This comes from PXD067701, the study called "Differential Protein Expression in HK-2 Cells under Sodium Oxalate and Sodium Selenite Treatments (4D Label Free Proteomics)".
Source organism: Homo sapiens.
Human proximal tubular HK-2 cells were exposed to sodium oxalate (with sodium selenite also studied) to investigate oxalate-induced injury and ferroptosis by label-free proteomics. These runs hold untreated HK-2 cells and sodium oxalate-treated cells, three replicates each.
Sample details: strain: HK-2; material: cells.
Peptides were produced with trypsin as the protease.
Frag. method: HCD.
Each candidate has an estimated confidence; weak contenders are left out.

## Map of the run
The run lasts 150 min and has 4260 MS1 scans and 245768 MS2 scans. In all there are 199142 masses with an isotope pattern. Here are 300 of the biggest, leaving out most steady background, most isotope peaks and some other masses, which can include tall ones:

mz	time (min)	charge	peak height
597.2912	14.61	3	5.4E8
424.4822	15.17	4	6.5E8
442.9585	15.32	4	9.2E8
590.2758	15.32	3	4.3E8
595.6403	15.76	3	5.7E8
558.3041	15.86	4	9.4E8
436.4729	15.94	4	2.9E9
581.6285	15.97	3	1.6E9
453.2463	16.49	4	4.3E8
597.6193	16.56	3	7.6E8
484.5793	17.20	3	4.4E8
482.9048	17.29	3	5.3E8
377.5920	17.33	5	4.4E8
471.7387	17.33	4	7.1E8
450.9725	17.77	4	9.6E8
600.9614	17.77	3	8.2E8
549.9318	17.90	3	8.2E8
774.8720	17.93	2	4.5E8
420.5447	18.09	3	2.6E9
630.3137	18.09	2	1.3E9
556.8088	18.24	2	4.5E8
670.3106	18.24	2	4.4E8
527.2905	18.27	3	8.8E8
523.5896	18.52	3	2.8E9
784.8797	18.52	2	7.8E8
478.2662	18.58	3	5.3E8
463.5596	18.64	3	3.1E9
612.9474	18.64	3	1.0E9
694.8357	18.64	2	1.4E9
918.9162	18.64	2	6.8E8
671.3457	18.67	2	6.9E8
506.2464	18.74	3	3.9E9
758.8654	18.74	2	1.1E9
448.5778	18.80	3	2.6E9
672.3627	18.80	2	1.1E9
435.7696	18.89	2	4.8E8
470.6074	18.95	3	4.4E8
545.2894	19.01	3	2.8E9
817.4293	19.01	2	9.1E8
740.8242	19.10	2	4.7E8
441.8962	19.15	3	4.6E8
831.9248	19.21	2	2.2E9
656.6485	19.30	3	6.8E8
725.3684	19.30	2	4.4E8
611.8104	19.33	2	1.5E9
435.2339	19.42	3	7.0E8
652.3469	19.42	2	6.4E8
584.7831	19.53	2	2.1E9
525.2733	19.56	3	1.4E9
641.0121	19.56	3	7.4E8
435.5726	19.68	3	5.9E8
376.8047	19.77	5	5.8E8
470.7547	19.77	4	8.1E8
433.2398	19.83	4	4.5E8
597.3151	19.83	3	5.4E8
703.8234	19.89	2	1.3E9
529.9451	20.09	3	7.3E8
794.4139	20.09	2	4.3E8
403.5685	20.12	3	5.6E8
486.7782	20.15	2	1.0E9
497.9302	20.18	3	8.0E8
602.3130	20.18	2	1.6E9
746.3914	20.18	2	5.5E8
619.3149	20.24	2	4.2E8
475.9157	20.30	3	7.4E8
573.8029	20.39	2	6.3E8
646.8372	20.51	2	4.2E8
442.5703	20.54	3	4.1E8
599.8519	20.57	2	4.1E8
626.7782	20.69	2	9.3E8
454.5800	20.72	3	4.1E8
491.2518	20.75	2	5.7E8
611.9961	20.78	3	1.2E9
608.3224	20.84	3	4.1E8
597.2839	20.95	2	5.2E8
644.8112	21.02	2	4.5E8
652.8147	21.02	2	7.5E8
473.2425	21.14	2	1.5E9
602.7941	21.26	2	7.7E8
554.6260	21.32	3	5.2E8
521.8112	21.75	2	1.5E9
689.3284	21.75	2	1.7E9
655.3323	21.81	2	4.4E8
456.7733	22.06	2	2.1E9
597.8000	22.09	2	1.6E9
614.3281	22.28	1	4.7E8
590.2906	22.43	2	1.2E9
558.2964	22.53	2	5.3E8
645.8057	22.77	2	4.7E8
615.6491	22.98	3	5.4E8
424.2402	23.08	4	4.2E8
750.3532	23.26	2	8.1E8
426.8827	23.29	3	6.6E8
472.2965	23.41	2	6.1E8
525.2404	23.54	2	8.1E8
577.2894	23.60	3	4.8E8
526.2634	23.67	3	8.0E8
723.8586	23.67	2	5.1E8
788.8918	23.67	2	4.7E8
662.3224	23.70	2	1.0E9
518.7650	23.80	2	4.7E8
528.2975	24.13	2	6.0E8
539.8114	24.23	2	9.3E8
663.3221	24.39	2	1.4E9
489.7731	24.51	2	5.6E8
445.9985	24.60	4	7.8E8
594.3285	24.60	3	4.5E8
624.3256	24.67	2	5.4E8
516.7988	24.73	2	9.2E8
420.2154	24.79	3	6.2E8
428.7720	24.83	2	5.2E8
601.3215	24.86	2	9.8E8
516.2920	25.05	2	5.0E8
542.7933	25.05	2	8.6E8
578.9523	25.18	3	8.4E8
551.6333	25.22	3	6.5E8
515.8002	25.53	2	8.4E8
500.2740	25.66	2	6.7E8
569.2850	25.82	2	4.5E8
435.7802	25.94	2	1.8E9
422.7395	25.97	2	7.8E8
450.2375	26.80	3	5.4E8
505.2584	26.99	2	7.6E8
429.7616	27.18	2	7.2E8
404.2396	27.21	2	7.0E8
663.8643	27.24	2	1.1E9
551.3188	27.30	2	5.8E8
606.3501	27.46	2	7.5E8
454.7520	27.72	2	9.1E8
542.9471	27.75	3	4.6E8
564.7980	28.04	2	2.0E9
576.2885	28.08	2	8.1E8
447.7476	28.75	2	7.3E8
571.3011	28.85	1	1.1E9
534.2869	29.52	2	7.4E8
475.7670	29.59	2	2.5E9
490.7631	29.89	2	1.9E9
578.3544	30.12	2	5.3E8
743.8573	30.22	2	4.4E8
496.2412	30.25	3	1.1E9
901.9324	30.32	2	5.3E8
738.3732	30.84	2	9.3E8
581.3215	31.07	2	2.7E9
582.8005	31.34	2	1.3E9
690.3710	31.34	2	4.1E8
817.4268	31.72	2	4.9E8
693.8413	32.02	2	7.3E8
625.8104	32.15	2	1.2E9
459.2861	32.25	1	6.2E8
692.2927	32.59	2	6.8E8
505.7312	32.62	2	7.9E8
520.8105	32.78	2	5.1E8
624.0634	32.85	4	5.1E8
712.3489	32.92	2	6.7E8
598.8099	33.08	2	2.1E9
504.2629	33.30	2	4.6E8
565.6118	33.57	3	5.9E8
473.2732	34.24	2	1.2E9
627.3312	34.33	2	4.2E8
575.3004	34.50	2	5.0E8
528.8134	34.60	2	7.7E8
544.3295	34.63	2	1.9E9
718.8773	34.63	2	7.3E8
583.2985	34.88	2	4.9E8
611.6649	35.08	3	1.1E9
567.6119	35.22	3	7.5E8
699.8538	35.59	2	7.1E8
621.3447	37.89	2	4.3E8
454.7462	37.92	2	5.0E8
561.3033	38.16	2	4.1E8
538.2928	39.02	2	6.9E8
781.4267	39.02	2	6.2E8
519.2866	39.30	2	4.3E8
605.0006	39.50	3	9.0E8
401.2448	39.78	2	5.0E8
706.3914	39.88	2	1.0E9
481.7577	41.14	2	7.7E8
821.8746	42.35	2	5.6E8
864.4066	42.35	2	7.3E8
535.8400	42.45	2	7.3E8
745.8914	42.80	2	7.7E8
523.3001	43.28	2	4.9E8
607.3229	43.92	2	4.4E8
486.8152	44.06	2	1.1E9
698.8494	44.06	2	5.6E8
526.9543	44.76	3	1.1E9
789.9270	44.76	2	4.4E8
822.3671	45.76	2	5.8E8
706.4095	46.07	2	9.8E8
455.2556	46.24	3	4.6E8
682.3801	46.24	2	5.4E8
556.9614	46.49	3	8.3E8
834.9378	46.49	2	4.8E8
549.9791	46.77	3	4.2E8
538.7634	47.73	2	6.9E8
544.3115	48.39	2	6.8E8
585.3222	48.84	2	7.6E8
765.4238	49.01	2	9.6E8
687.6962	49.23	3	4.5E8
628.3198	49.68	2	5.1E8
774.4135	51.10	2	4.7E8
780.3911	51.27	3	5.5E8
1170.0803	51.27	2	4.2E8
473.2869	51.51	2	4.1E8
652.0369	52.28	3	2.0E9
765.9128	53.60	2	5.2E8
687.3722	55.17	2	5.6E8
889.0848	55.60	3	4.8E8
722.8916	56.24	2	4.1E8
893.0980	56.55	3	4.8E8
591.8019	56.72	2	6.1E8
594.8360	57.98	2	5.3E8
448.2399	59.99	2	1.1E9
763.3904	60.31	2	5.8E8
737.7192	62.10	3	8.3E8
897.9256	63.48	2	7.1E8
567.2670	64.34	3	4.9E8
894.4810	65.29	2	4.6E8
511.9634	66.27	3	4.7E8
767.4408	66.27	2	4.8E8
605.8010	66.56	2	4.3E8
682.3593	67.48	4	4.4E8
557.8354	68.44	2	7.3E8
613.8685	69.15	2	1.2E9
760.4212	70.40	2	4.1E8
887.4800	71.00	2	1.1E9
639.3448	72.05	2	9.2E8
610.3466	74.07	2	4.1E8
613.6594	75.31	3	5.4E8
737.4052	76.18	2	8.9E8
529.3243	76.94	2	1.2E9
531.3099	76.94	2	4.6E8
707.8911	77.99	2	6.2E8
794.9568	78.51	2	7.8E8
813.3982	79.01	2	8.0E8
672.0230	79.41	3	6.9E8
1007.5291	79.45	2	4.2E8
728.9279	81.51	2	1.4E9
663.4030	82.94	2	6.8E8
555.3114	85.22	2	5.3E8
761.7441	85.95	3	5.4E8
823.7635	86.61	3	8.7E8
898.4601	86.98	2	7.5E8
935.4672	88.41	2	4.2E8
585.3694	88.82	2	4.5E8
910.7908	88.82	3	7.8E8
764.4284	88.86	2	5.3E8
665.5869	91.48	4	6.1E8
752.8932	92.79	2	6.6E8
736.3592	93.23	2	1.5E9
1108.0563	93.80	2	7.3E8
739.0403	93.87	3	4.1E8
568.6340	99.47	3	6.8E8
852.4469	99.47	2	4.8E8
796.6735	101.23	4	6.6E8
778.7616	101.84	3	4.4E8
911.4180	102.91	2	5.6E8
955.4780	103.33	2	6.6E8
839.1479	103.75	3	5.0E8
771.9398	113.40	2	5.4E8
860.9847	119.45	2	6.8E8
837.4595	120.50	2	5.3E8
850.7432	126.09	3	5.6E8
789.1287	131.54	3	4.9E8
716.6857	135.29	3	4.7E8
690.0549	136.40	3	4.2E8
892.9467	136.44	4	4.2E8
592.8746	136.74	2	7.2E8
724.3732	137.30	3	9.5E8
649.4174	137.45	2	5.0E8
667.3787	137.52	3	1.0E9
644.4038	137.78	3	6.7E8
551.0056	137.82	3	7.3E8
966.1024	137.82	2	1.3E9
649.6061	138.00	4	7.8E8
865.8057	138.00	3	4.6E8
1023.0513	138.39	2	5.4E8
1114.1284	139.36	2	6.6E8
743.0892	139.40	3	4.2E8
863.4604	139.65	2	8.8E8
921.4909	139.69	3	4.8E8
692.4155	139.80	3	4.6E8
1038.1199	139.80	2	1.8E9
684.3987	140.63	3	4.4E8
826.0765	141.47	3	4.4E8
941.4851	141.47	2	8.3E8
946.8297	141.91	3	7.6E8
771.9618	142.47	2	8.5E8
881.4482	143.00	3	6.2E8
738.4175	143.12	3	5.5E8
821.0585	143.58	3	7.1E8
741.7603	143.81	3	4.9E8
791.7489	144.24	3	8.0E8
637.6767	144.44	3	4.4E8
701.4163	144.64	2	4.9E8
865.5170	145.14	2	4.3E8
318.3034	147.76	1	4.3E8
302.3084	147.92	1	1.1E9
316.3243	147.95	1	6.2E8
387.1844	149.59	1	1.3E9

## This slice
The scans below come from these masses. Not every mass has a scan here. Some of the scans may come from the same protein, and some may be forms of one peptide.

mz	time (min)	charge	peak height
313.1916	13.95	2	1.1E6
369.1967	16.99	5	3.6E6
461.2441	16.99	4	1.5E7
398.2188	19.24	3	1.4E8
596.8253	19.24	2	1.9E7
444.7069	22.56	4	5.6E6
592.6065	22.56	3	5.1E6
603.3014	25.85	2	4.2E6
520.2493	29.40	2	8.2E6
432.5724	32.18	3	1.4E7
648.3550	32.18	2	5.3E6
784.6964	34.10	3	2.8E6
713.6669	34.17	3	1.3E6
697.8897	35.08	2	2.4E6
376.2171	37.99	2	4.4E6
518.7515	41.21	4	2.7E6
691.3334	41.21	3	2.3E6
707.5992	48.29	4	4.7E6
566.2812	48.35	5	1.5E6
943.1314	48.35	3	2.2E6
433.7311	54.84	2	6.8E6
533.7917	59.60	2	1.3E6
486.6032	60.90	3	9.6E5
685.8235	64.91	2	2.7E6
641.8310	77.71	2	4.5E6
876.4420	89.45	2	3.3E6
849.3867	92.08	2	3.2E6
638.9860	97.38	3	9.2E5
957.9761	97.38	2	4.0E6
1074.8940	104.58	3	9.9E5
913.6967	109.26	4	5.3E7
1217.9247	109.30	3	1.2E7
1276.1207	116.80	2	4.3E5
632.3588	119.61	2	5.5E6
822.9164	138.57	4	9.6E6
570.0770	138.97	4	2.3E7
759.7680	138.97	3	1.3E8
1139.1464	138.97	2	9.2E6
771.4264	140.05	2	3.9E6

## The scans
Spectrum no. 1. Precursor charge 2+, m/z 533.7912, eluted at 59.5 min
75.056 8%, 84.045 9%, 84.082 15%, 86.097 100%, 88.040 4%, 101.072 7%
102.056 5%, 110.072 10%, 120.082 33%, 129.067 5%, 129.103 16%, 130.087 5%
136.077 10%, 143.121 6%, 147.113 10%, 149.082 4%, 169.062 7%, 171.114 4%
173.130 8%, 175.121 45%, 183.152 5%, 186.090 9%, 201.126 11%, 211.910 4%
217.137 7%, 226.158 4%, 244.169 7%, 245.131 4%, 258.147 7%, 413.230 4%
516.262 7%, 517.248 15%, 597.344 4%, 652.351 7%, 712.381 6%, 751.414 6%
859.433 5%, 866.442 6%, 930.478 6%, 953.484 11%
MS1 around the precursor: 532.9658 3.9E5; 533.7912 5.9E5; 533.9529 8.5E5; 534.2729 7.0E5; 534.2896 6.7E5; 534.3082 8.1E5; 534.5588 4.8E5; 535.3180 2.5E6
Labelled peaks:
  147.113 y1
  652.351 y6
  751.414 y7
  866.442 y8
  953.484 y9
  201.126 b2
  129.103 y1-18
  130.087 y1-17
  173.130 a2
  217.137 int. ML-28
  245.131 int. ML
  84.082 imm K-17
  86.097 imm L/I
  88.040 imm D
  120.082 imm F
Proposed sequence: ISDVGFGMLK
How sure: 99%
Close rivals: none

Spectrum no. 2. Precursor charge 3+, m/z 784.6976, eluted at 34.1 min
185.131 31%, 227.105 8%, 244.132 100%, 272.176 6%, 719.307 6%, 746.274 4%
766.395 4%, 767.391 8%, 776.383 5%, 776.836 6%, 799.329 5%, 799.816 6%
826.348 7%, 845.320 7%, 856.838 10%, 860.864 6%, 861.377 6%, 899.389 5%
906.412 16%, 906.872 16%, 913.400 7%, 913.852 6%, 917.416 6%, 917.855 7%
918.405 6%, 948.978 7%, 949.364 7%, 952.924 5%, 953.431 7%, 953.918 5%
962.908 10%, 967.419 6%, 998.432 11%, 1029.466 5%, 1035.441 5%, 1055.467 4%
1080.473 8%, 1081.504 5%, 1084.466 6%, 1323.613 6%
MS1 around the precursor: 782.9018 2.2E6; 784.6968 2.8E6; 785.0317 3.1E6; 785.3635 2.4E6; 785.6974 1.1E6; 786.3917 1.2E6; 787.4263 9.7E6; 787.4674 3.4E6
Labelled peaks:
  244.132 y2
  1323.613 y11
  1084.466 y18^2
  185.131 b2
  1029.466 b9
  918.405 b16^2
  998.432 b17^2
  227.105 y2-17
Proposed sequence: AIVDC[Carbamidomethyl]GFEHPSEVQHEC[Carbamidomethyl]IPQ
How sure: 80%
Close rivals: something else (20%)

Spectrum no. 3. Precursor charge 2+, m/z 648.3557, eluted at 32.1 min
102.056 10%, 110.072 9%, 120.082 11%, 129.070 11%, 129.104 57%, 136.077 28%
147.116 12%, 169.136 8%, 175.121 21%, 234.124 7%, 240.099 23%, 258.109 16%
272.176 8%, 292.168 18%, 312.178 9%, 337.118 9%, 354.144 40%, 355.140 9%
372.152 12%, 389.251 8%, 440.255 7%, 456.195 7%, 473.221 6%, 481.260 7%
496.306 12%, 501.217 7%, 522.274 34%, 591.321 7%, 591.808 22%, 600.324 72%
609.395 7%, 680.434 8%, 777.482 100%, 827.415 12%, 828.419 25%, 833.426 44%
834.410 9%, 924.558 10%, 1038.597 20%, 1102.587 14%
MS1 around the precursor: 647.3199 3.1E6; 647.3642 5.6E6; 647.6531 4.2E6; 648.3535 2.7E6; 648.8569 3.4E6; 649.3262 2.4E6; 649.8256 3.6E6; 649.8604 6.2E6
Labelled peaks:
  175.121 y1
  312.178 y2
  496.306 y4
  609.395 y5
  680.434 y6
  777.482 y7
  389.251 y7^2
  924.558 y8
  1038.597 y9
  258.109 b2
  372.152 b3
  240.099 b2-18
  354.144 b3-18
  501.217 b4-18
  102.056 a1
  110.072 imm H
  120.082 imm F
Proposed sequence: EQNFPAIAIHR
How sure: 99%
Close rivals: none

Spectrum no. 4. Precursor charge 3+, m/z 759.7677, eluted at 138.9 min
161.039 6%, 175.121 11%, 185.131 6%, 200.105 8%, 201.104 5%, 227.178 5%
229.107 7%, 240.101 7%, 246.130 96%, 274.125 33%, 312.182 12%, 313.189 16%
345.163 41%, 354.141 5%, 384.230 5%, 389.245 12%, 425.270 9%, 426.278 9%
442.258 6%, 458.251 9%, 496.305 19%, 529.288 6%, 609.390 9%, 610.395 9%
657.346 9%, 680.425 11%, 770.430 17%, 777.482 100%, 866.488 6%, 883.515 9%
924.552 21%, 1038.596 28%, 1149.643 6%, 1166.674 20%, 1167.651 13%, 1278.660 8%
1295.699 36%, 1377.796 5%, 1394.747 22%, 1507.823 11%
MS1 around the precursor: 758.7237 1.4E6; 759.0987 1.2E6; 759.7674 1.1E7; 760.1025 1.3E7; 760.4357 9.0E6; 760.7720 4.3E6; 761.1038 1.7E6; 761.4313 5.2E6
Compared with scan 3, the neutral mass is about 981.58 Da heavier. Shared peaks include that scan's y2, y4, y5, y6, y7, y7^2, y8 and y9.
Labelled peaks:
  175.121 y1
  312.182 y2
  425.270 y3
  496.305 y4
  609.390 y5
  680.425 y6
  777.482 y7
  389.245 y7^2
  924.552 y8
  1038.596 y9
  1295.699 y11
  274.125 b2
  345.163 b3
  458.251 b4
  529.288 b5
  657.346 b6
  770.430 b7
  883.515 b8
  866.488 b8-17
  246.130 a2
  185.131 int. IA
  200.105 int. AQ
  227.178 int. LL
  313.189 int. LAQ
  384.230 int. ALAQ
  426.278 int. LAQL
Proposed sequence: C[Carbamidomethyl]IALAQLLVEQNFPAIAIHR
How sure: 99%
Close rivals: none

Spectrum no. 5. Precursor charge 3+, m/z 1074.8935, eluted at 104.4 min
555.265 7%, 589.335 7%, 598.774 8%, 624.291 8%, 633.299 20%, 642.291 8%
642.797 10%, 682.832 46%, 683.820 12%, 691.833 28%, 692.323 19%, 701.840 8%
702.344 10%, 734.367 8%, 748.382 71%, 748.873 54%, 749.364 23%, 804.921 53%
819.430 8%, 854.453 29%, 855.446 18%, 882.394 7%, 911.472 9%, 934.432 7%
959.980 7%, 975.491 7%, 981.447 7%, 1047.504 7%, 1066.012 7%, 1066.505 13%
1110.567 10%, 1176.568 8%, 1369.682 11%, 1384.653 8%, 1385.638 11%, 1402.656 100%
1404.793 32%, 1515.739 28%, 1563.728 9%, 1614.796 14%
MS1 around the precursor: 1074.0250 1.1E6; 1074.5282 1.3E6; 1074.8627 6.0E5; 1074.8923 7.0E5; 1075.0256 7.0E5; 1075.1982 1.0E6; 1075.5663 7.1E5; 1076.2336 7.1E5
Labelled peaks:
  589.335 y5
  819.430 y7
  934.432 y8
  1176.568 y10
  1402.656 y12
  701.840 y12^2
  1515.739 y13
  1614.796 y14
  882.394 b9
  981.447 b10
  555.265 b12^2
  598.774 b13^2
  642.291 b14^2
  691.833 b15^2
  748.382 b16^2
  804.921 b17^2
  854.453 b18^2
  1384.653 y12-18
  1385.638 y12-17
  749.364 y13-18^2
  855.446 y15-18^2
  633.299 b14-18^2
  682.832 b15-18^2
  642.797 b14^2 isotope
  702.344 y12^2 isotope
Proposed sequence: HYASHTGGAVGASSVLLVLPEELDTETINNK
How sure: 90%
Close rivals: none

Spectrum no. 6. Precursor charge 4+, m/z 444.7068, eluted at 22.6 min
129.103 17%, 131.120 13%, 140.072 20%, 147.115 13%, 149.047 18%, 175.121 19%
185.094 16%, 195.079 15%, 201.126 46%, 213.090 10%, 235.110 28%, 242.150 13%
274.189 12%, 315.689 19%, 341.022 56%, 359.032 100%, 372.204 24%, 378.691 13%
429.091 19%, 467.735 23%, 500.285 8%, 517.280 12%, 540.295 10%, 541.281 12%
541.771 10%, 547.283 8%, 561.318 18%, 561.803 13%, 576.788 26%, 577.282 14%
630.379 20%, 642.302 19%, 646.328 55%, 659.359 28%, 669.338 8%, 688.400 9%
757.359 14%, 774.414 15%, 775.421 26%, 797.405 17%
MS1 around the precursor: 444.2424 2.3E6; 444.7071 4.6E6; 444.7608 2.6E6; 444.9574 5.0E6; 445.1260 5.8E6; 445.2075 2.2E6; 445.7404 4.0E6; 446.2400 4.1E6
Labelled peaks:
  175.121 y1
  274.189 y2
  540.295 y4
  669.338 y5
  797.405 y6
  467.735 y7^2
  576.788 y9^2
  642.302 y10^2
  213.090 b2-18
Proposed sequence: ETDFMAFHQEHEVR
How sure: 99%
Close rivals: none

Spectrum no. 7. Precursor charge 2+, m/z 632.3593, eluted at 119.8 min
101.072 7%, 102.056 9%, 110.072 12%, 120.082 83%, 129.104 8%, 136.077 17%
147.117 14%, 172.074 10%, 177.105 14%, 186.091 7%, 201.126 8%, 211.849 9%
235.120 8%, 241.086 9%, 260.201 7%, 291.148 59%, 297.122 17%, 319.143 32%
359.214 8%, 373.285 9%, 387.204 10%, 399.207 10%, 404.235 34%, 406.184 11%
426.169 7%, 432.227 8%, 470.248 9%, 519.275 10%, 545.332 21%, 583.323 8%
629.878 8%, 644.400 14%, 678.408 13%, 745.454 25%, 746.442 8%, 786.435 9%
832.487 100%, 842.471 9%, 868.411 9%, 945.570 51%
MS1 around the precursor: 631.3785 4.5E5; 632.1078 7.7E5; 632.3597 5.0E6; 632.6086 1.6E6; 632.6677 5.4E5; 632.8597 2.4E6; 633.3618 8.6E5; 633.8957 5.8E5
Labelled peaks:
  147.117 y1
  260.201 y2
  373.285 y3
  545.332 y5
  644.400 y6
  745.454 y7
  832.487 y8
  945.570 y9
  172.074 b3
  319.143 b4
  432.227 b5
  129.104 y1-18
  291.148 a4
  404.235 a5
  201.126 int. LS
  120.082 imm F
Proposed sequence: GGGFLSTVGDLLK
How sure: 99%
Close rivals: none

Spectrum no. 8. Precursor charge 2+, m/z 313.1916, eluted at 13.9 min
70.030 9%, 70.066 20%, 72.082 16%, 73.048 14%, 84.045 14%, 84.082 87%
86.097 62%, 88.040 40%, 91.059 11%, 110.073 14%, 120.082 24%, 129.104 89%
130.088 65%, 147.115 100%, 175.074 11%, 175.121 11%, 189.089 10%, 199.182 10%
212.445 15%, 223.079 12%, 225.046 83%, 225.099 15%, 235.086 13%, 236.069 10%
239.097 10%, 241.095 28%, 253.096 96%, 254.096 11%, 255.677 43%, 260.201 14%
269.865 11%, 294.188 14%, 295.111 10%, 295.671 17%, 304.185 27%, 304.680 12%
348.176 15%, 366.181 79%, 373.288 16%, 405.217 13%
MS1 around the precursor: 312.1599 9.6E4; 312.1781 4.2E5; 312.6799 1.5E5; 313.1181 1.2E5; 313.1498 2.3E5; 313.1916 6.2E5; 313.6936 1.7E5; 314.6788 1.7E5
Labelled peaks:
  147.115 y1
  260.201 y2
  366.181 b5
  129.104 y1-18
  130.088 y1-17
  304.185 precursor-18^2
  70.066 imm P
  84.082 imm K-17
  86.097 imm L/I
Proposed sequence: GPGPGIK
How sure: 55%
Close rivals: something else (45%)

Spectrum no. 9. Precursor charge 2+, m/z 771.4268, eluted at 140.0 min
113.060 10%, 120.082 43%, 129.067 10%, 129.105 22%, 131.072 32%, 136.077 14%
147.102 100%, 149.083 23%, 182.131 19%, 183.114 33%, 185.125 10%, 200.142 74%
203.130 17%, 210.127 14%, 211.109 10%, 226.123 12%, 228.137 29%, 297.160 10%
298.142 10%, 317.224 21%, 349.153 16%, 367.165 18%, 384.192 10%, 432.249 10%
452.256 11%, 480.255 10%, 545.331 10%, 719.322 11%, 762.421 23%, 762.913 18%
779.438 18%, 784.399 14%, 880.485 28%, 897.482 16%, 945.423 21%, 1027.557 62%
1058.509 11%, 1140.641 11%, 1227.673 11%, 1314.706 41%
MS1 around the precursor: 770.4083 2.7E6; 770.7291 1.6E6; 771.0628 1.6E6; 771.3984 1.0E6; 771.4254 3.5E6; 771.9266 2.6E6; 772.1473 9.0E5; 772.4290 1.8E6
Labelled peaks:
  317.224 y3
  432.249 y4
  545.331 y5
  779.438 y7
  880.485 y8
  1027.557 y9
  1140.641 y10
  1227.673 y11
  1314.706 y12
  228.137 b2
  210.127 b2-18
  211.109 b2-17
  297.160 b3-18
  298.142 b3-17
  384.192 b4-18
  200.142 a2
  762.421 precursor-18^2
  762.913 precursor-17^2
  120.082 imm F
Proposed sequence: QVSSIFTSFLDGLK
How sure: 99%
Close rivals: none

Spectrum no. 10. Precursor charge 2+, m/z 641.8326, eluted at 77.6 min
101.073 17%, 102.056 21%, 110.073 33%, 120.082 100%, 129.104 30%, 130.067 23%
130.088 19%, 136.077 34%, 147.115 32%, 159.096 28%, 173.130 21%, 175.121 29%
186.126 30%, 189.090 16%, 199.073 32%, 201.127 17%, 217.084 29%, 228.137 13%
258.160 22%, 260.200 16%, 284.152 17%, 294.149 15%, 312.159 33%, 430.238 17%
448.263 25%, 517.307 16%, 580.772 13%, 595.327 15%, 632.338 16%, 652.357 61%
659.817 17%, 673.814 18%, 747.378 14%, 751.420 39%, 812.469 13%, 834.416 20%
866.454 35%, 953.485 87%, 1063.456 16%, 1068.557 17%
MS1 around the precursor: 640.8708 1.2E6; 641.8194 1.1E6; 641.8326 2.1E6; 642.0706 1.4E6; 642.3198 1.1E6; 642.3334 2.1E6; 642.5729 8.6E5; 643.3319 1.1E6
Relative to scan 1, the neutral mass is about 216.08 Da heavier. Recurring here: scan 1's y1, y6, y7, y8 and y9.
Labelled peaks:
  147.115 y1
  260.200 y2
  448.263 y4
  595.327 y5
  652.357 y6
  751.420 y7
  866.454 y8
  953.485 y9
  217.084 b2
  129.104 y1-18
  130.088 y1-17
  199.073 b2-18
  312.159 b3-18
  102.056 a1
  189.090 a2
  173.130 int. SI-28
  201.127 int. SI
  120.082 imm F
Proposed sequence: ESISDVGFGMLK
How sure: 99%
Close rivals: none

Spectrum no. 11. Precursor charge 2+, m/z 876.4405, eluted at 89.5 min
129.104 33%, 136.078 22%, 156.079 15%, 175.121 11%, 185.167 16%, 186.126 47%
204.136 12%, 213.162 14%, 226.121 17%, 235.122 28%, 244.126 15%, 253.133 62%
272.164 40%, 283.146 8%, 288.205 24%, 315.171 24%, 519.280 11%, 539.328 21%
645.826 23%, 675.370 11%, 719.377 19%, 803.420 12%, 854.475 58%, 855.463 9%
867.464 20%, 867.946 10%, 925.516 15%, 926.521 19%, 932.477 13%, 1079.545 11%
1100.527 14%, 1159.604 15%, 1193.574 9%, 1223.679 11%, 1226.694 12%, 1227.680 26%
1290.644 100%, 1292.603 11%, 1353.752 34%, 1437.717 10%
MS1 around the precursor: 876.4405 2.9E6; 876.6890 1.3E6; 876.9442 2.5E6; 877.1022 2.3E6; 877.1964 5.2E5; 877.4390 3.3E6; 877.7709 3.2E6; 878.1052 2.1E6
Labelled peaks:
  175.121 y1
  288.205 y2
  519.280 y4
  675.370 y6
  803.420 y7
  932.477 y8
  1079.545 y9
  1193.574 y10
  1290.644 y11
  645.826 y11^2
  1437.717 y12
  315.171 b4
  226.121 b3-18
Proposed sequence: GSVAFPNFEQGVAC[Carbamidomethyl]LR
How sure: 99%
Close rivals: none

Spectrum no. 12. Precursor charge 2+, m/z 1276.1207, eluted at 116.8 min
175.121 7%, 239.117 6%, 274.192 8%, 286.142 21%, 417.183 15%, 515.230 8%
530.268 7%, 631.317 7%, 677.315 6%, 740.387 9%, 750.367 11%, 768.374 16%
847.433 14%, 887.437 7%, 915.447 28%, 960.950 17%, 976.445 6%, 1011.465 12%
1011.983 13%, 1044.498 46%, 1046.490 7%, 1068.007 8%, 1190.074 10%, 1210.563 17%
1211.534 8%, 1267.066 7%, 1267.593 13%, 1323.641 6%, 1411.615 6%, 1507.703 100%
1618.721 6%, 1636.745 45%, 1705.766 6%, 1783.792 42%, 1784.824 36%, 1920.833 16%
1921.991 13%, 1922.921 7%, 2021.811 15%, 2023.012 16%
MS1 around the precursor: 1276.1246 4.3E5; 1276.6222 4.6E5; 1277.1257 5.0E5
Labelled peaks:
  175.121 y1
  274.192 y2
  677.315 y5
  976.445 y8
  1210.563 y10
  1323.641 y11
  1507.703 y13
  1636.745 y14
  960.950 y16^2
  1011.465 y17^2
  1068.007 y18^2
  1190.074 y20^2
  286.142 b3
  417.183 b4
  530.268 b5
  631.317 b6
  768.374 b7
  915.447 b8
  1044.498 b9
  1618.721 y14-18
  750.367 b7-18
  1267.593 precursor-17^2
  239.117 int. TH
  515.230 int. THFE
Proposed sequence: GDIMITHFEPSISFEGLC[Carbamidomethyl]NEVR
How sure: 99%
Close rivals: none

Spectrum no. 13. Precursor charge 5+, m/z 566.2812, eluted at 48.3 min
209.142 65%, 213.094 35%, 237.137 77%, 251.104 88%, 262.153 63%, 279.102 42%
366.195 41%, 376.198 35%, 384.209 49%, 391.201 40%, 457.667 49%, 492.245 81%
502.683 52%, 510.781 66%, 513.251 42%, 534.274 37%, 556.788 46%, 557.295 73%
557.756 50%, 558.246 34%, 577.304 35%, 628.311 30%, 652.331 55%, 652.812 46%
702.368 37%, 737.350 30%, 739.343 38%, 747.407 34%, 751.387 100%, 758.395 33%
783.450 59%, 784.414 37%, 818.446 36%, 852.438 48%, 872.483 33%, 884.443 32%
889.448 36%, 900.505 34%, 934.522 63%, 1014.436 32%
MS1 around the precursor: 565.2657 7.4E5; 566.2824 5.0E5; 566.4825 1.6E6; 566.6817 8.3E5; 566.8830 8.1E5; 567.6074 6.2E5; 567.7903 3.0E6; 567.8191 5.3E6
Labelled peaks:
  262.153 y2
  391.201 y3
  492.245 y4
  1014.436 y8
  889.448 y15^2
  237.137 b2
  384.209 b3
  513.251 b4
  366.195 b3-18
  209.142 a2
Proposed sequence: HVFEQASNHPFLVGLHSC[Carbamidomethyl]FQTESR
How sure: 90%
Close rivals: none

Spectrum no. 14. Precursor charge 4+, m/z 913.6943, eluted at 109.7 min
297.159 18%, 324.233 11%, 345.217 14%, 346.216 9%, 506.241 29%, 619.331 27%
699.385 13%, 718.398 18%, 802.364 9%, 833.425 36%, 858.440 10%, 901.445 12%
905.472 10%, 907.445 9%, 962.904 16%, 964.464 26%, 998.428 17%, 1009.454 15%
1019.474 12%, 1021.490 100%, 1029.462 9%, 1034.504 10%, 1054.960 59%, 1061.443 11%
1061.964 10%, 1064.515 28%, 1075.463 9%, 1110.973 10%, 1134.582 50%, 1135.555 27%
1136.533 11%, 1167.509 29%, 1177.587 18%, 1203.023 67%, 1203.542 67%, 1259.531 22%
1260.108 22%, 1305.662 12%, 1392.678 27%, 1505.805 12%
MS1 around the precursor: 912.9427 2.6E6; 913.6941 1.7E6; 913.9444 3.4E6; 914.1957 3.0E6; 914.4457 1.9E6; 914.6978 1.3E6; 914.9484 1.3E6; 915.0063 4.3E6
Labelled peaks:
  346.216 y3
  506.241 y4
  619.331 y5
  718.398 y6
  833.425 y7
  964.464 y8
  1021.490 y9
  1134.582 y10
  1029.462 b9
  998.428 b17^2
  1054.960 b18^2
  1167.509 b20^2
  1203.023 b21^2
  802.364 b21^3
  297.159 int. PQA
Proposed sequence: AIVDC[Carbamidomethyl]GFEHPSEVQHEC[Carbamidomethyl]IPQAILGMDVLC[Carbamidomethyl]QAK
How sure: 90%
Close rivals: none

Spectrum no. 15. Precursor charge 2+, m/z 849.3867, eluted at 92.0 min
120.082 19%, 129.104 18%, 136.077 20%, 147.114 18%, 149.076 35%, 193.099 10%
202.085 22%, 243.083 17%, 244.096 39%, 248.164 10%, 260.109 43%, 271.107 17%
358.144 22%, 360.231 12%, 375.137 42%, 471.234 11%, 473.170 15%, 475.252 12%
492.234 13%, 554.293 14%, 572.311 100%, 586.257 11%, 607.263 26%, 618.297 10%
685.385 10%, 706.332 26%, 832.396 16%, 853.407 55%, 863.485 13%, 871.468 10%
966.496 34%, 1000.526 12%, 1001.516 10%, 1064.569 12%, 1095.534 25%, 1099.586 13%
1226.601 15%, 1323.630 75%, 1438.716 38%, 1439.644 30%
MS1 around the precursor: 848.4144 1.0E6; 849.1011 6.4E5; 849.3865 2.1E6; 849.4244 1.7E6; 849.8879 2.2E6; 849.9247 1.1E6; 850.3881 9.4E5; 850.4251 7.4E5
Labelled peaks:
  147.114 y1
  248.164 y2
  492.234 y4
  607.263 y5
  706.332 y6
  853.407 y7
  966.496 y8
  1095.534 y9
  1323.630 y11
  260.109 b2
  375.137 b3
  129.104 y1-18
  243.083 b2-17
  244.096 int. QD
  358.144 int. PME
  360.231 int. IFV
  471.234 int. PMEI
  120.082 imm F
Proposed sequence: MQDPMEIFVDDETK
How sure: 99%
Close rivals: none

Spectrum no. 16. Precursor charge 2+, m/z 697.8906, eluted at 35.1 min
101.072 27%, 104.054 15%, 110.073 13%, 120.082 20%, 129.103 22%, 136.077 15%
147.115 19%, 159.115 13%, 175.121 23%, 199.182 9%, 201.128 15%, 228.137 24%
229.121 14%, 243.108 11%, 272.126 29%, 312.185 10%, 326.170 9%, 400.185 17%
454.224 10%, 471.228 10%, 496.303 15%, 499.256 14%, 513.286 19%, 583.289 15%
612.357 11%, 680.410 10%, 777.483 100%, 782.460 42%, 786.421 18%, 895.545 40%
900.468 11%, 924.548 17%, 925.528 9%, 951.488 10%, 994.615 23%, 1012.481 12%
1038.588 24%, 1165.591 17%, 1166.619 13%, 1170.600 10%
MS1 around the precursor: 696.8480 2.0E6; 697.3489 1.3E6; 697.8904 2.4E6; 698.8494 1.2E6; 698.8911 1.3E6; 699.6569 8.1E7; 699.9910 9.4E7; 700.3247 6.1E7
Against scan 3, this peptide measures about 99.07 Da heavier. The peaks in common include that scan's y1, y2, y4, y7, y8 and y9. Moved by the same mass: scan 3's b3 to 471.228 (b4 here).
Labelled peaks:
  175.121 y1
  312.185 y2
  496.303 y4
  777.483 y7
  924.548 y8
  1038.588 y9
  229.121 b2
  471.228 b4
  201.128 a2
  101.072 imm Q
  110.073 imm H
  120.082 imm F
Proposed sequence: VEQNFPAIAIHR
How sure: 99%
Close rivals: none

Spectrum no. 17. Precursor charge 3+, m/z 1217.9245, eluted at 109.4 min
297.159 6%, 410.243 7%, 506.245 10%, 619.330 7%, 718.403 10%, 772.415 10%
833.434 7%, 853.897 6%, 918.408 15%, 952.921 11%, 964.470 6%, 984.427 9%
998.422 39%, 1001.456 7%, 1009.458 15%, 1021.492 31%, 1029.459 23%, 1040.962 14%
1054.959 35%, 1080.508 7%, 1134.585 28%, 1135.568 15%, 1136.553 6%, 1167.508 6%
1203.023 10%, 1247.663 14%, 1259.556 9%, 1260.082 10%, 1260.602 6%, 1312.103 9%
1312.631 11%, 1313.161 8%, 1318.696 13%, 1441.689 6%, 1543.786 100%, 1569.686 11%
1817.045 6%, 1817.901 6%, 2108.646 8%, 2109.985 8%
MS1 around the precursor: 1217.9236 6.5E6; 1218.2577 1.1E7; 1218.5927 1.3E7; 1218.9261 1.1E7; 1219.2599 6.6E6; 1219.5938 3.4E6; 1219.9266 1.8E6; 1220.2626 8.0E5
The same neutral mass as scan 14, in a different charge state and at about the same time. Recurring here: that scan's b21^2, y4, y5, y6, y7, y8, y9 and y10.
Labelled peaks:
  506.245 y4
  619.330 y5
  718.403 y6
  833.434 y7
  964.470 y8
  1021.492 y9
  1134.585 y10
  1247.663 y11
  1318.696 y12
  1543.786 y14
  772.415 y14^2
  1029.459 b9
  1569.686 b14
  853.897 b15^2
  918.408 b16^2
  998.422 b17^2
  1054.959 b18^2
  1167.508 b20^2
  1203.023 b21^2
  1259.556 b22^2
  1001.456 a9
  297.159 int. PQA
  410.243 int. IPQA
Proposed sequence: AIVDC[Carbamidomethyl]GFEHPSEVQHEC[Carbamidomethyl]IPQAILGMDVLC[Carbamidomethyl]QAK
How sure: 90%
Close rivals: none

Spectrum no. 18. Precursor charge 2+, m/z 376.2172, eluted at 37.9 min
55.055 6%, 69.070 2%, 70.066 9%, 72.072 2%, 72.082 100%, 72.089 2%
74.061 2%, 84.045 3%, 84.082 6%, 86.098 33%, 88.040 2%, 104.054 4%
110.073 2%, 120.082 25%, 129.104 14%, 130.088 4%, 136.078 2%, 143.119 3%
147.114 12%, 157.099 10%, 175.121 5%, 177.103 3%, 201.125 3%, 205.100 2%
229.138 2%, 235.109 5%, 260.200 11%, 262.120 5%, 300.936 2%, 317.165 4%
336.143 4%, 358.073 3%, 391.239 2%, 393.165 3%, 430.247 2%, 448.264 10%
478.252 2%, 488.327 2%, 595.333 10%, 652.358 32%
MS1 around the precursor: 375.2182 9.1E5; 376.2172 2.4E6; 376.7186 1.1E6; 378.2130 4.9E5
Relative to scan 10, the neutral mass is about 531.23 Da lighter. The peaks in common include that scan's y1, y2, y4, y5 and y6.
Labelled peaks:
  147.114 y1
  260.200 y2
  391.239 y3
  448.264 y4
  595.333 y5
  652.358 y6
  157.099 b2
  130.088 y1-17
  129.104 a2
  177.103 int. GF-28
  205.100 int. GF
  262.120 int. GFG
  336.143 int. FGM
  393.165 int. GFGM
  72.082 imm V
  84.082 imm K-17
  86.098 imm L/I
  104.054 imm M
  120.082 imm F
Proposed sequence: VGFGMLK
How sure: 99%
Close rivals: none

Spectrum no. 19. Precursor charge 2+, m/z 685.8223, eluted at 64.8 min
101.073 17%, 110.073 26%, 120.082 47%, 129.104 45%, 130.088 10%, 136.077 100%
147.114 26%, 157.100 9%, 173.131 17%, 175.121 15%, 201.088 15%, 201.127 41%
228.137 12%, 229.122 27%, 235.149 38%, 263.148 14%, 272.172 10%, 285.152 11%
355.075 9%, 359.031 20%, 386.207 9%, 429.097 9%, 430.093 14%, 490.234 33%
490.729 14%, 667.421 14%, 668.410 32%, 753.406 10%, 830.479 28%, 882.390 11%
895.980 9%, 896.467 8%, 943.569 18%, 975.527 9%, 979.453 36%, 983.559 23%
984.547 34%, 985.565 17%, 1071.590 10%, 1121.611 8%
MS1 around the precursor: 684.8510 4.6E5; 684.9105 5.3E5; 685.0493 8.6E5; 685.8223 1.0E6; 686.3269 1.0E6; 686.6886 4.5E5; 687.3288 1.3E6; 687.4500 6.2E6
Labelled peaks:
  147.114 y1
  882.390 y7
  979.453 y8
  490.234 y8^2
  229.122 b2
  129.104 y1-18
  130.088 y1-17
  201.127 a2
  120.082 imm F
  136.077 imm Y
Proposed sequence: DIYPGNC[Carbamidomethyl]WAFK
How sure: 75%
Close rivals: something else (25%)

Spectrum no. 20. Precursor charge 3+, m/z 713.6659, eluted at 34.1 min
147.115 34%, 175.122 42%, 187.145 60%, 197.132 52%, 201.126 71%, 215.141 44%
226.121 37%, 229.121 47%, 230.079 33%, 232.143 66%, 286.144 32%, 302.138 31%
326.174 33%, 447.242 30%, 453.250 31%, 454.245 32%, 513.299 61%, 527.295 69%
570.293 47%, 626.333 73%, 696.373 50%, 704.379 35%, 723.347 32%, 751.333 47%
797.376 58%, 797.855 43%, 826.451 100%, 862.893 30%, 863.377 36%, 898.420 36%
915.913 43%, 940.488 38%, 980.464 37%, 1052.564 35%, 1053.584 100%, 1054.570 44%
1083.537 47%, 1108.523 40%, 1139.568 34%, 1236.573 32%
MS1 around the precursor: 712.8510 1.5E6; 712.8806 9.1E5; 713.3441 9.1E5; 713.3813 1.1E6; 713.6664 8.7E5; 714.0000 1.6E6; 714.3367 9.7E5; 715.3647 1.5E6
Labelled peaks:
  147.115 y1
  447.242 y3
  723.347 y5
  980.464 y7
  1108.523 y8
  1236.573 y9
  797.376 y13^2
  862.893 y14^2
  898.420 y15^2
  215.141 b2
  197.132 b2-18
  326.174 b3-18
  187.145 a2
  302.138 int. TEA
Proposed sequence: LTEAMGGGWQQEQFEHYK
How sure: 90%
Close rivals: none

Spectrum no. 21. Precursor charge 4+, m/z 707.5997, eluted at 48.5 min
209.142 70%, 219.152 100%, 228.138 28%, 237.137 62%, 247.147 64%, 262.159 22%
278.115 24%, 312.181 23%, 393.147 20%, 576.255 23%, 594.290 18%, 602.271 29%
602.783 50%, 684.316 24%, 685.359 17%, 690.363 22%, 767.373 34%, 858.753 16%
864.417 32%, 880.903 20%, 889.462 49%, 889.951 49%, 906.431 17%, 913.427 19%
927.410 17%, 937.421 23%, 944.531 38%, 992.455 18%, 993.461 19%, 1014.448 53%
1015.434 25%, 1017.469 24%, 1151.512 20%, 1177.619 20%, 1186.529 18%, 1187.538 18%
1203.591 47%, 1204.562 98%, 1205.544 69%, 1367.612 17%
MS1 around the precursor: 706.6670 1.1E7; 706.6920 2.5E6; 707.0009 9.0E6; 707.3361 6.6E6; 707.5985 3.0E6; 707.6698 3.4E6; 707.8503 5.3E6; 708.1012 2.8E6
Same neutral mass as scan 13, at another charge and at about the same time. Recurring here: scan 13's b2, y2, y8 and y15^2.
Labelled peaks:
  262.159 y2
  767.373 y6
  927.410 y7
  1014.448 y8
  1151.512 y9
  576.255 y9^2
  889.462 y15^2
  864.417 y22^3
  237.137 b2
  913.427 b8
  209.142 a2
Proposed sequence: HVFEQASNHPFLVGLHSC[Carbamidomethyl]FQTESR
How sure: 90%
Close rivals: none

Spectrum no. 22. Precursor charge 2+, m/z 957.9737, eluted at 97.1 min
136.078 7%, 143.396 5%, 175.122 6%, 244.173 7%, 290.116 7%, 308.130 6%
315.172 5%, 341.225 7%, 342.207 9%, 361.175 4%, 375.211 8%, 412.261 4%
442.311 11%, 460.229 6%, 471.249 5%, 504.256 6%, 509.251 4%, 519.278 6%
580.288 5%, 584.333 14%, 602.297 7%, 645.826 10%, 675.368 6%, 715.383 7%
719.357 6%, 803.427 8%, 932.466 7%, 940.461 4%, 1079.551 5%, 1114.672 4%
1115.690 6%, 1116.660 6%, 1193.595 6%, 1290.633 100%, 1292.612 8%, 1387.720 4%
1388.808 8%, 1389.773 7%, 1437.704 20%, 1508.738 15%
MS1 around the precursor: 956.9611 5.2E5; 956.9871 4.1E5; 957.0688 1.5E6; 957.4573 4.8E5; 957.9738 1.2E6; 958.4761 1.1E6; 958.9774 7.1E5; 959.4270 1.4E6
Compared with scan 11, this peptide measures about 163.07 Da heavier. Shared peaks include that scan's y6, y7, y8, y9, y10, y11, y11^2 and y12.
Labelled peaks:
  175.122 y1
  519.278 y4
  675.368 y6
  803.427 y7
  932.466 y8
  1079.551 y9
  1193.595 y10
  1290.633 y11
  645.826 y11^2
  1437.704 y12
  719.357 y12^2
  1508.738 y13
  308.130 b3
  290.116 b3-18
  460.229 b5-18
  315.172 int. GSVA
  136.078 imm Y
Proposed sequence: YGSVAFPNFEQGVAC[Carbamidomethyl]LR
How sure: 99%
Close rivals: none

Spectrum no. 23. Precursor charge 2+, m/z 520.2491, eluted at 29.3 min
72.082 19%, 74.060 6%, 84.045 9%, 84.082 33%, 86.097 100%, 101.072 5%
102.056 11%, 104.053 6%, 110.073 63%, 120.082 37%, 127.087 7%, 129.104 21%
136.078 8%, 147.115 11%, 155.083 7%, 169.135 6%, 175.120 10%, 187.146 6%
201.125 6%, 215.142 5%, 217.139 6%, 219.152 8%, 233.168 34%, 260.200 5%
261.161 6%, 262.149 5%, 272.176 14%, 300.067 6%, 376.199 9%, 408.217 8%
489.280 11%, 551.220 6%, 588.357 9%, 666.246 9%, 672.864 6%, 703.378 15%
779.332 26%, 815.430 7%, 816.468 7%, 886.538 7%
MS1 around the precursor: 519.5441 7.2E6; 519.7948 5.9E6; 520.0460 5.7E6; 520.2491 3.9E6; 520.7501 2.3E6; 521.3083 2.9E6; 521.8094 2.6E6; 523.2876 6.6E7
Labelled peaks:
  147.115 y1
  551.220 y4
  666.246 y5
  779.332 y6
  261.161 b2
  489.280 b4
  129.104 y1-18
  233.168 a2
  84.045 imm E-18
  84.082 imm K-17
  86.097 imm L/I
  102.056 imm E
  120.082 imm F
Proposed sequence: FILDEC[Carbamidomethyl]DK
How sure: 70%
Close rivals: something else (30%)

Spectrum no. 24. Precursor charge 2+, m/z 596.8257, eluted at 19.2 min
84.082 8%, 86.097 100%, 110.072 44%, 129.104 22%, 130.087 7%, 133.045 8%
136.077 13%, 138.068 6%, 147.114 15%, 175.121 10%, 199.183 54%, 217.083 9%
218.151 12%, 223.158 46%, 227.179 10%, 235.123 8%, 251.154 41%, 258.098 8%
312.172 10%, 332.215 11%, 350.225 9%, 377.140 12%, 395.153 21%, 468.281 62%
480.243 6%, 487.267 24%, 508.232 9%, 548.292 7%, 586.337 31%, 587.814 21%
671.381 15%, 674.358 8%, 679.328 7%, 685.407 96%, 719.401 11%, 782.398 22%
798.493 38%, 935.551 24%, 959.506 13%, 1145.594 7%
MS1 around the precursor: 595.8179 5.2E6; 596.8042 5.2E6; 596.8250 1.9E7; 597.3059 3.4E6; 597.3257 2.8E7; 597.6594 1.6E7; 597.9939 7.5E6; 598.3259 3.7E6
Labelled peaks:
  175.121 y1
  487.267 y5
  586.337 y6
  685.407 y7
  798.493 y8
  935.551 y9
  468.281 y9^2
  395.153 b3
  312.172 y3-17
  377.140 b3-18
  133.045 a1
  587.814 precursor-18^2
  223.158 int. HI-28
  235.123 int. PH
  251.154 int. HI
  350.225 int. HIV
  86.097 imm L/I
  110.072 imm H
Proposed sequence: C[Carbamidomethyl]PHIVVGTPGR
How sure: 99%
Close rivals: none

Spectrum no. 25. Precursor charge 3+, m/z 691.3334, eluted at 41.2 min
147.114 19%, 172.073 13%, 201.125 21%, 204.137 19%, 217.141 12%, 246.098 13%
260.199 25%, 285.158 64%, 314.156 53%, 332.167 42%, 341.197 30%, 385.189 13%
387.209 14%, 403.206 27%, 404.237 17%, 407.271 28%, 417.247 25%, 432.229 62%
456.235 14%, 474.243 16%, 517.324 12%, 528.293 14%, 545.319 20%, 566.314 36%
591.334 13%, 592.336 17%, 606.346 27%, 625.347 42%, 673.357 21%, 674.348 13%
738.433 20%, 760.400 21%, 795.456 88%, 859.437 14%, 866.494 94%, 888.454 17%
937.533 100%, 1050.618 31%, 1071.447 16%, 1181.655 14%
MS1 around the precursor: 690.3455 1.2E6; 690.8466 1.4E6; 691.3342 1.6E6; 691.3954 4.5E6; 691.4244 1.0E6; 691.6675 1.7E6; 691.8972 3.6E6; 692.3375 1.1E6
Labelled peaks:
  566.314 y4
  760.400 y6
  888.454 y7
  859.437 y15^2
  1071.447 b10
Proposed sequence: GC[Carbamidomethyl]HPQTGFADIQGHPFFR
How sure: 90%
Close rivals: none

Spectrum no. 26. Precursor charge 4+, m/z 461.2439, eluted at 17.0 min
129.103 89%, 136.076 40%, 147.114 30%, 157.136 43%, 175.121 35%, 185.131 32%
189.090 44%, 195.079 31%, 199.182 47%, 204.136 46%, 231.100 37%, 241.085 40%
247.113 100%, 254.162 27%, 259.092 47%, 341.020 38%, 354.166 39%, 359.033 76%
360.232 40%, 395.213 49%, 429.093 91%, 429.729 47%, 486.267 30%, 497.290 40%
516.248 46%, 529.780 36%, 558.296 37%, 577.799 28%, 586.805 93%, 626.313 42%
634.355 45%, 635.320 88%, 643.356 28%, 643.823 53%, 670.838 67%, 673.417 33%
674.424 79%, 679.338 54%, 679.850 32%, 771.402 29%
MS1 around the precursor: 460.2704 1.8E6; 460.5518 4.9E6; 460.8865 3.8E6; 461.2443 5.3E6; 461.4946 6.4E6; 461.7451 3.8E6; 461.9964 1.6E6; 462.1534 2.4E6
Labelled peaks:
  147.114 y1
  204.136 y2
  360.232 y4
  497.290 y5
  634.355 y6
  771.402 y7
  429.729 y8^2
  486.267 y9^2
  529.780 y10^2
  558.296 y11^2
  586.805 y12^2
  643.823 y13^2
  679.338 y14^2
  259.092 b2
  129.103 y1-18
  577.799 y12-18^2
  635.320 y13-17^2
  670.838 y14-17^2
  241.085 b2-18
  354.166 b3-18
  231.100 a2
  157.136 int. LA-28
  185.131 int. LA
Proposed sequence: EEILANGGSLSHHHGVGK
How sure: 99%
Close rivals: none

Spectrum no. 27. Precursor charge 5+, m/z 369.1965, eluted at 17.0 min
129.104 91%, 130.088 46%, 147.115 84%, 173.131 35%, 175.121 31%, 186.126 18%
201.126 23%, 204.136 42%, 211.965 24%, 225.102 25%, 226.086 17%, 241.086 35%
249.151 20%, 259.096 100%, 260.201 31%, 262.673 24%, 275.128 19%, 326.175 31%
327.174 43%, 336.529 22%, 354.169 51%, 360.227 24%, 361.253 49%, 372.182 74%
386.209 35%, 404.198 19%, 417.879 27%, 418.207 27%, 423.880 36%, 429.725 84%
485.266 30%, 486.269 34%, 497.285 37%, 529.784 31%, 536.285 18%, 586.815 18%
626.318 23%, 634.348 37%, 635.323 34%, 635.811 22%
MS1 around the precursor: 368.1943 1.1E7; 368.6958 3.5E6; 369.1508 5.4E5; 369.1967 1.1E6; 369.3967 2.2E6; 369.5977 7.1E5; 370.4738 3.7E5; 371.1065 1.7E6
Same neutral mass as scan 26, in a different charge state and at about the same time. The peaks in common include scan 26's y1, y2, y4, y5, y6, y8^2, y9^2 and y10^2.
Labelled peaks:
  147.115 y1
  204.136 y2
  360.227 y4
  497.285 y5
  249.151 y5^2
  634.348 y6
  386.209 y7^2
  429.725 y8^2
  486.269 y9^2
  529.784 y10^2
  259.096 b2
  372.182 b3
  485.266 b4
  129.104 y1-18
  130.088 y1-17
  186.126 y2-18
  241.086 b2-18
  354.169 b3-18
  173.131 int. SL-28
  201.126 int. SL
  225.102 int. SH
  275.128 int. HH
Proposed sequence: EEILANGGSLSHHHGVGK
How sure: 99%
Close rivals: none

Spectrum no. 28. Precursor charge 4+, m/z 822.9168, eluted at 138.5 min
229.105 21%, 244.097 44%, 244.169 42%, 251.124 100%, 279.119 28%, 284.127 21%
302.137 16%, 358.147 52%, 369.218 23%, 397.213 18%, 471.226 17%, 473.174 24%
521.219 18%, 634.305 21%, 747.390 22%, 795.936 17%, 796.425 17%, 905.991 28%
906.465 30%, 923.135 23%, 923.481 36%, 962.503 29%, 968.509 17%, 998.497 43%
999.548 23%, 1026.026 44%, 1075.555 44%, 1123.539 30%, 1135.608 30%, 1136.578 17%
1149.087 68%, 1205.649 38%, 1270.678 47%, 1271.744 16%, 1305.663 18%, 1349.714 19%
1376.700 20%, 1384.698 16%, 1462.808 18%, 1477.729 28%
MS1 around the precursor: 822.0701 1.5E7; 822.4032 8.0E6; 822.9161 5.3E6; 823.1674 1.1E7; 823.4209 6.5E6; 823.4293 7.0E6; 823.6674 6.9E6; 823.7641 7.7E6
Labelled peaks:
  1135.608 y9
  1349.714 y11
  1462.808 y12
  968.509 y16^2
  1026.026 y17^2
  1075.555 y18^2
  1149.087 y19^2
  1205.649 y20^2
  923.135 y23^3
  279.119 b2
  251.124 a2
  471.226 int. PMEI
Proposed sequence: FMQDPMEIFVDDETKLTLHGLQQYYVK
How sure: 90%
Close rivals: none

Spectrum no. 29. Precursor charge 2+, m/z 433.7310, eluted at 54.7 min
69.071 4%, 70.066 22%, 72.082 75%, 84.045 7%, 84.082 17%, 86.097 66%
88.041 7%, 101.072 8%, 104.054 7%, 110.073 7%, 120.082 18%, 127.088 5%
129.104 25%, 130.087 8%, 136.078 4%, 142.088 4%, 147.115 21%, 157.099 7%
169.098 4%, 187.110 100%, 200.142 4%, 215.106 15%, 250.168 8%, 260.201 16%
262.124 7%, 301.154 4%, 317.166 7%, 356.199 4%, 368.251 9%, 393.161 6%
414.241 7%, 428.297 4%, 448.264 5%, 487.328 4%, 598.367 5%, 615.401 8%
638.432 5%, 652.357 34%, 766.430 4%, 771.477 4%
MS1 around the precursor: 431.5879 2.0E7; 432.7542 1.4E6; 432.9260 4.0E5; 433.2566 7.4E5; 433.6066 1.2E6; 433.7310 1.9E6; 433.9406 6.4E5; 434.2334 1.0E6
Compared with scan 18, the neutral mass is about 115.03 Da heavier. The peaks in common include scan 18's y1, y2, y4 and y6.
Labelled peaks:
  147.115 y1
  260.201 y2
  448.264 y4
  652.357 y6
  215.106 b2
  129.104 y1-18
  130.087 y1-17
  88.041 a1
  187.110 a2
  157.099 int. VG
  262.124 int. GFG
  72.082 imm V
  84.082 imm K-17
  86.097 imm L/I
  104.054 imm M
  120.082 imm F
Proposed sequence: DVGFGMLK
How sure: 95%
Close rivals: none

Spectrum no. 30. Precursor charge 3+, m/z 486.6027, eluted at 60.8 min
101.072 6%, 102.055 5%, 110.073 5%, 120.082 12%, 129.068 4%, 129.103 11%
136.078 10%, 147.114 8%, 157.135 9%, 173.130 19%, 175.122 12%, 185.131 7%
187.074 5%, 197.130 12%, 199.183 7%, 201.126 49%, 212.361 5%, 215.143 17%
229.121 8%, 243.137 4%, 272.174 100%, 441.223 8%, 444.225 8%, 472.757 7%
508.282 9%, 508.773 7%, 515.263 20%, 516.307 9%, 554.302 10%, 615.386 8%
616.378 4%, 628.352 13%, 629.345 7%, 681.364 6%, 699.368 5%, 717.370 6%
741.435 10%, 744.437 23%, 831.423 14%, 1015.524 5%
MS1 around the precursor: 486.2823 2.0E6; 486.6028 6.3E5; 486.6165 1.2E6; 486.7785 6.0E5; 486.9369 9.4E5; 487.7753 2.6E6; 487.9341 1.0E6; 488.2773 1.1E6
Labelled peaks:
  175.122 y1
  441.223 y3
  554.302 y4
  717.370 y5
  831.423 y6
  472.757 y7^2
  1015.524 y8
  508.282 y8^2
  243.137 b2
  741.435 b7
  699.368 y5-18
  102.055 a1
  215.143 a2
  110.073 imm H
  136.078 imm Y
Proposed sequence: EISLALNYLHER
How sure: 99%
Close rivals: none

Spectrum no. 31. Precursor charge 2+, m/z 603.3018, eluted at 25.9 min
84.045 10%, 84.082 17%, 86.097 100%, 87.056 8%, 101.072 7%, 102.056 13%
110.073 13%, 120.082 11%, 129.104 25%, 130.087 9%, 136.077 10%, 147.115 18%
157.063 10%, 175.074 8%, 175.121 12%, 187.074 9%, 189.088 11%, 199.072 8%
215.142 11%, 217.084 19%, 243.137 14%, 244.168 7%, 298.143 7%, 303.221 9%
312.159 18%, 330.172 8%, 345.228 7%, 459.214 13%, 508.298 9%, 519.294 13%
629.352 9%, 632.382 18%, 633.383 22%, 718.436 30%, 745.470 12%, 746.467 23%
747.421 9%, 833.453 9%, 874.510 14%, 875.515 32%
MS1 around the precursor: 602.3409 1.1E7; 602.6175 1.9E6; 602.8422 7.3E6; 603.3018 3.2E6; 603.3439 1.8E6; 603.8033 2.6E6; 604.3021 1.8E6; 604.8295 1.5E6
Labelled peaks:
  175.121 y1
  345.228 y3
  508.298 y4
  718.436 y6
  833.453 y7
  187.074 b2
  102.056 a1
  84.045 imm E-18
  86.097 imm L/I
  136.077 imm Y
Proposed sequence: EGGEDPLYVAR
How sure: 99%
Close rivals: none

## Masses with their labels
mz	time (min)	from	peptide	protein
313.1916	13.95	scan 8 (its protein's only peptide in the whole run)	GPGPGIK (uncertain)	ST6GAL1, if the peptide is right (rests on one peptide)
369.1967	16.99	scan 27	EEILANGGSLSHHHGVGK	AGPS
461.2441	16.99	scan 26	EEILANGGSLSHHHGVGK	AGPS
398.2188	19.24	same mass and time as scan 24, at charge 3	C[Carbamidomethyl]PHIVVGTPGR	DDX39B
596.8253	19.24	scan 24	C[Carbamidomethyl]PHIVVGTPGR	DDX39B
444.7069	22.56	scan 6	ETDFMAFHQEHEVR	SUN1
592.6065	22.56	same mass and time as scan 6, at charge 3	ETDFMAFHQEHEVR	SUN1
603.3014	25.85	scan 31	EGGEDPLYVAR	WRNIP1
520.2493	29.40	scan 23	FILDEC[Carbamidomethyl]DK (uncertain)	DDX39B, if the peptide is right
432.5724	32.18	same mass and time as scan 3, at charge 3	EQNFPAIAIHR	DDX39B (or a close relative)
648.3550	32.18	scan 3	EQNFPAIAIHR	DDX39B (or a close relative)
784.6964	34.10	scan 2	AIVDC[Carbamidomethyl]GFEHPSEVQHEC[Carbamidomethyl]IPQ (uncertain)	DDX39B (or a close relative), if the peptide is right
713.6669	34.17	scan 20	LTEAMGGGWQQEQFEHYK	SWAP70
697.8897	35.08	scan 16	VEQNFPAIAIHR	DDX39B (or a close relative)
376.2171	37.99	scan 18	VGFGMLK	AGPS (or a close relative)
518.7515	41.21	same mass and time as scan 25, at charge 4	GC[Carbamidomethyl]HPQTGFADIQGHPFFR	PRKCI
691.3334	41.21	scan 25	GC[Carbamidomethyl]HPQTGFADIQGHPFFR	PRKCI
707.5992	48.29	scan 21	HVFEQASNHPFLVGLHSC[Carbamidomethyl]FQTESR	PRKCI
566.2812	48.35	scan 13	HVFEQASNHPFLVGLHSC[Carbamidomethyl]FQTESR	PRKCI
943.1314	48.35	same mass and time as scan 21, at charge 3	HVFEQASNHPFLVGLHSC[Carbamidomethyl]FQTESR	PRKCI
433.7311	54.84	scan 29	DVGFGMLK	AGPS
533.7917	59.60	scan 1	ISDVGFGMLK	AGPS
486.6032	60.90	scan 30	EISLALNYLHER	PRKCI
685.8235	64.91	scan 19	DIYPGNC[Carbamidomethyl]WAFK (uncertain)	SUN1, if the peptide is right
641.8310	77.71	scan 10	ESISDVGFGMLK	AGPS
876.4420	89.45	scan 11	GSVAFPNFEQGVAC[Carbamidomethyl]LR	AGPS
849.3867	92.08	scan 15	MQDPMEIFVDDETK	DDX39B
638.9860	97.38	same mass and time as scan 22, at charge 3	YGSVAFPNFEQGVAC[Carbamidomethyl]LR	AGPS
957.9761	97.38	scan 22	YGSVAFPNFEQGVAC[Carbamidomethyl]LR	AGPS
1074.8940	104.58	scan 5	HYASHTGGAVGASSVLLVLPEELDTETINNK	LACTB
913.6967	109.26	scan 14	AIVDC[Carbamidomethyl]GFEHPSEVQHEC[Carbamidomethyl]IPQAILGMDVLC[Carbamidomethyl]QAK	DDX39B (or a close relative)
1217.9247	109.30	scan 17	AIVDC[Carbamidomethyl]GFEHPSEVQHEC[Carbamidomethyl]IPQAILGMDVLC[Carbamidomethyl]QAK	DDX39B (or a close relative)
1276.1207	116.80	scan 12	GDIMITHFEPSISFEGLC[Carbamidomethyl]NEVR	PRKCI
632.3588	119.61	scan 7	GGGFLSTVGDLLK	LACTB
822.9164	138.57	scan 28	FMQDPMEIFVDDETKLTLHGLQQYYVK	DDX39B
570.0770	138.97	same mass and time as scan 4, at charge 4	C[Carbamidomethyl]IALAQLLVEQNFPAIAIHR	DDX39B
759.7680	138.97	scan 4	C[Carbamidomethyl]IALAQLLVEQNFPAIAIHR	DDX39B
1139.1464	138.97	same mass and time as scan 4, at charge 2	C[Carbamidomethyl]IALAQLLVEQNFPAIAIHR	DDX39B
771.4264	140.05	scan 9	QVSSIFTSFLDGLK	AGPS

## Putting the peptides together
- Scans 1, 9, 10, 11, 18, 22, 26, 27 and 29: 8 peptides of Alkyldihydroxyacetonephosphate synthase, peroxisomal (AGPS, O00116). These scans cover residues 390-406, 435-448, 604-621 and 629-640 of its 658 residues. 1 of the peptides could also come from a close relative.
- Scans 3, 4, 14, 15, 16, 17, 24 and 28: 7 peptides of Spliceosome RNA helicase DDX39B (DDX39B, Q13838). These scans cover residues 59-90, 165-175, 242-268 and 300-319 of its 428 residues. 3 of the peptides could also come from a close relative. Scans 2 and 23 may belong here too.
- Scans 5 and 7: 2 peptides of Serine beta-lactamase-like protein LACTB, mitochondrial (LACTB, P83111). These scans cover residues 397-409 and 481-511 of its 547 residues.
- Scans 12, 13, 21, 25 and 30: 4 peptides of Protein kinase C iota type (PRKCI, P41743). These scans cover residues 34-55, 304-327, 361-372 and 506-523 of its 596 residues.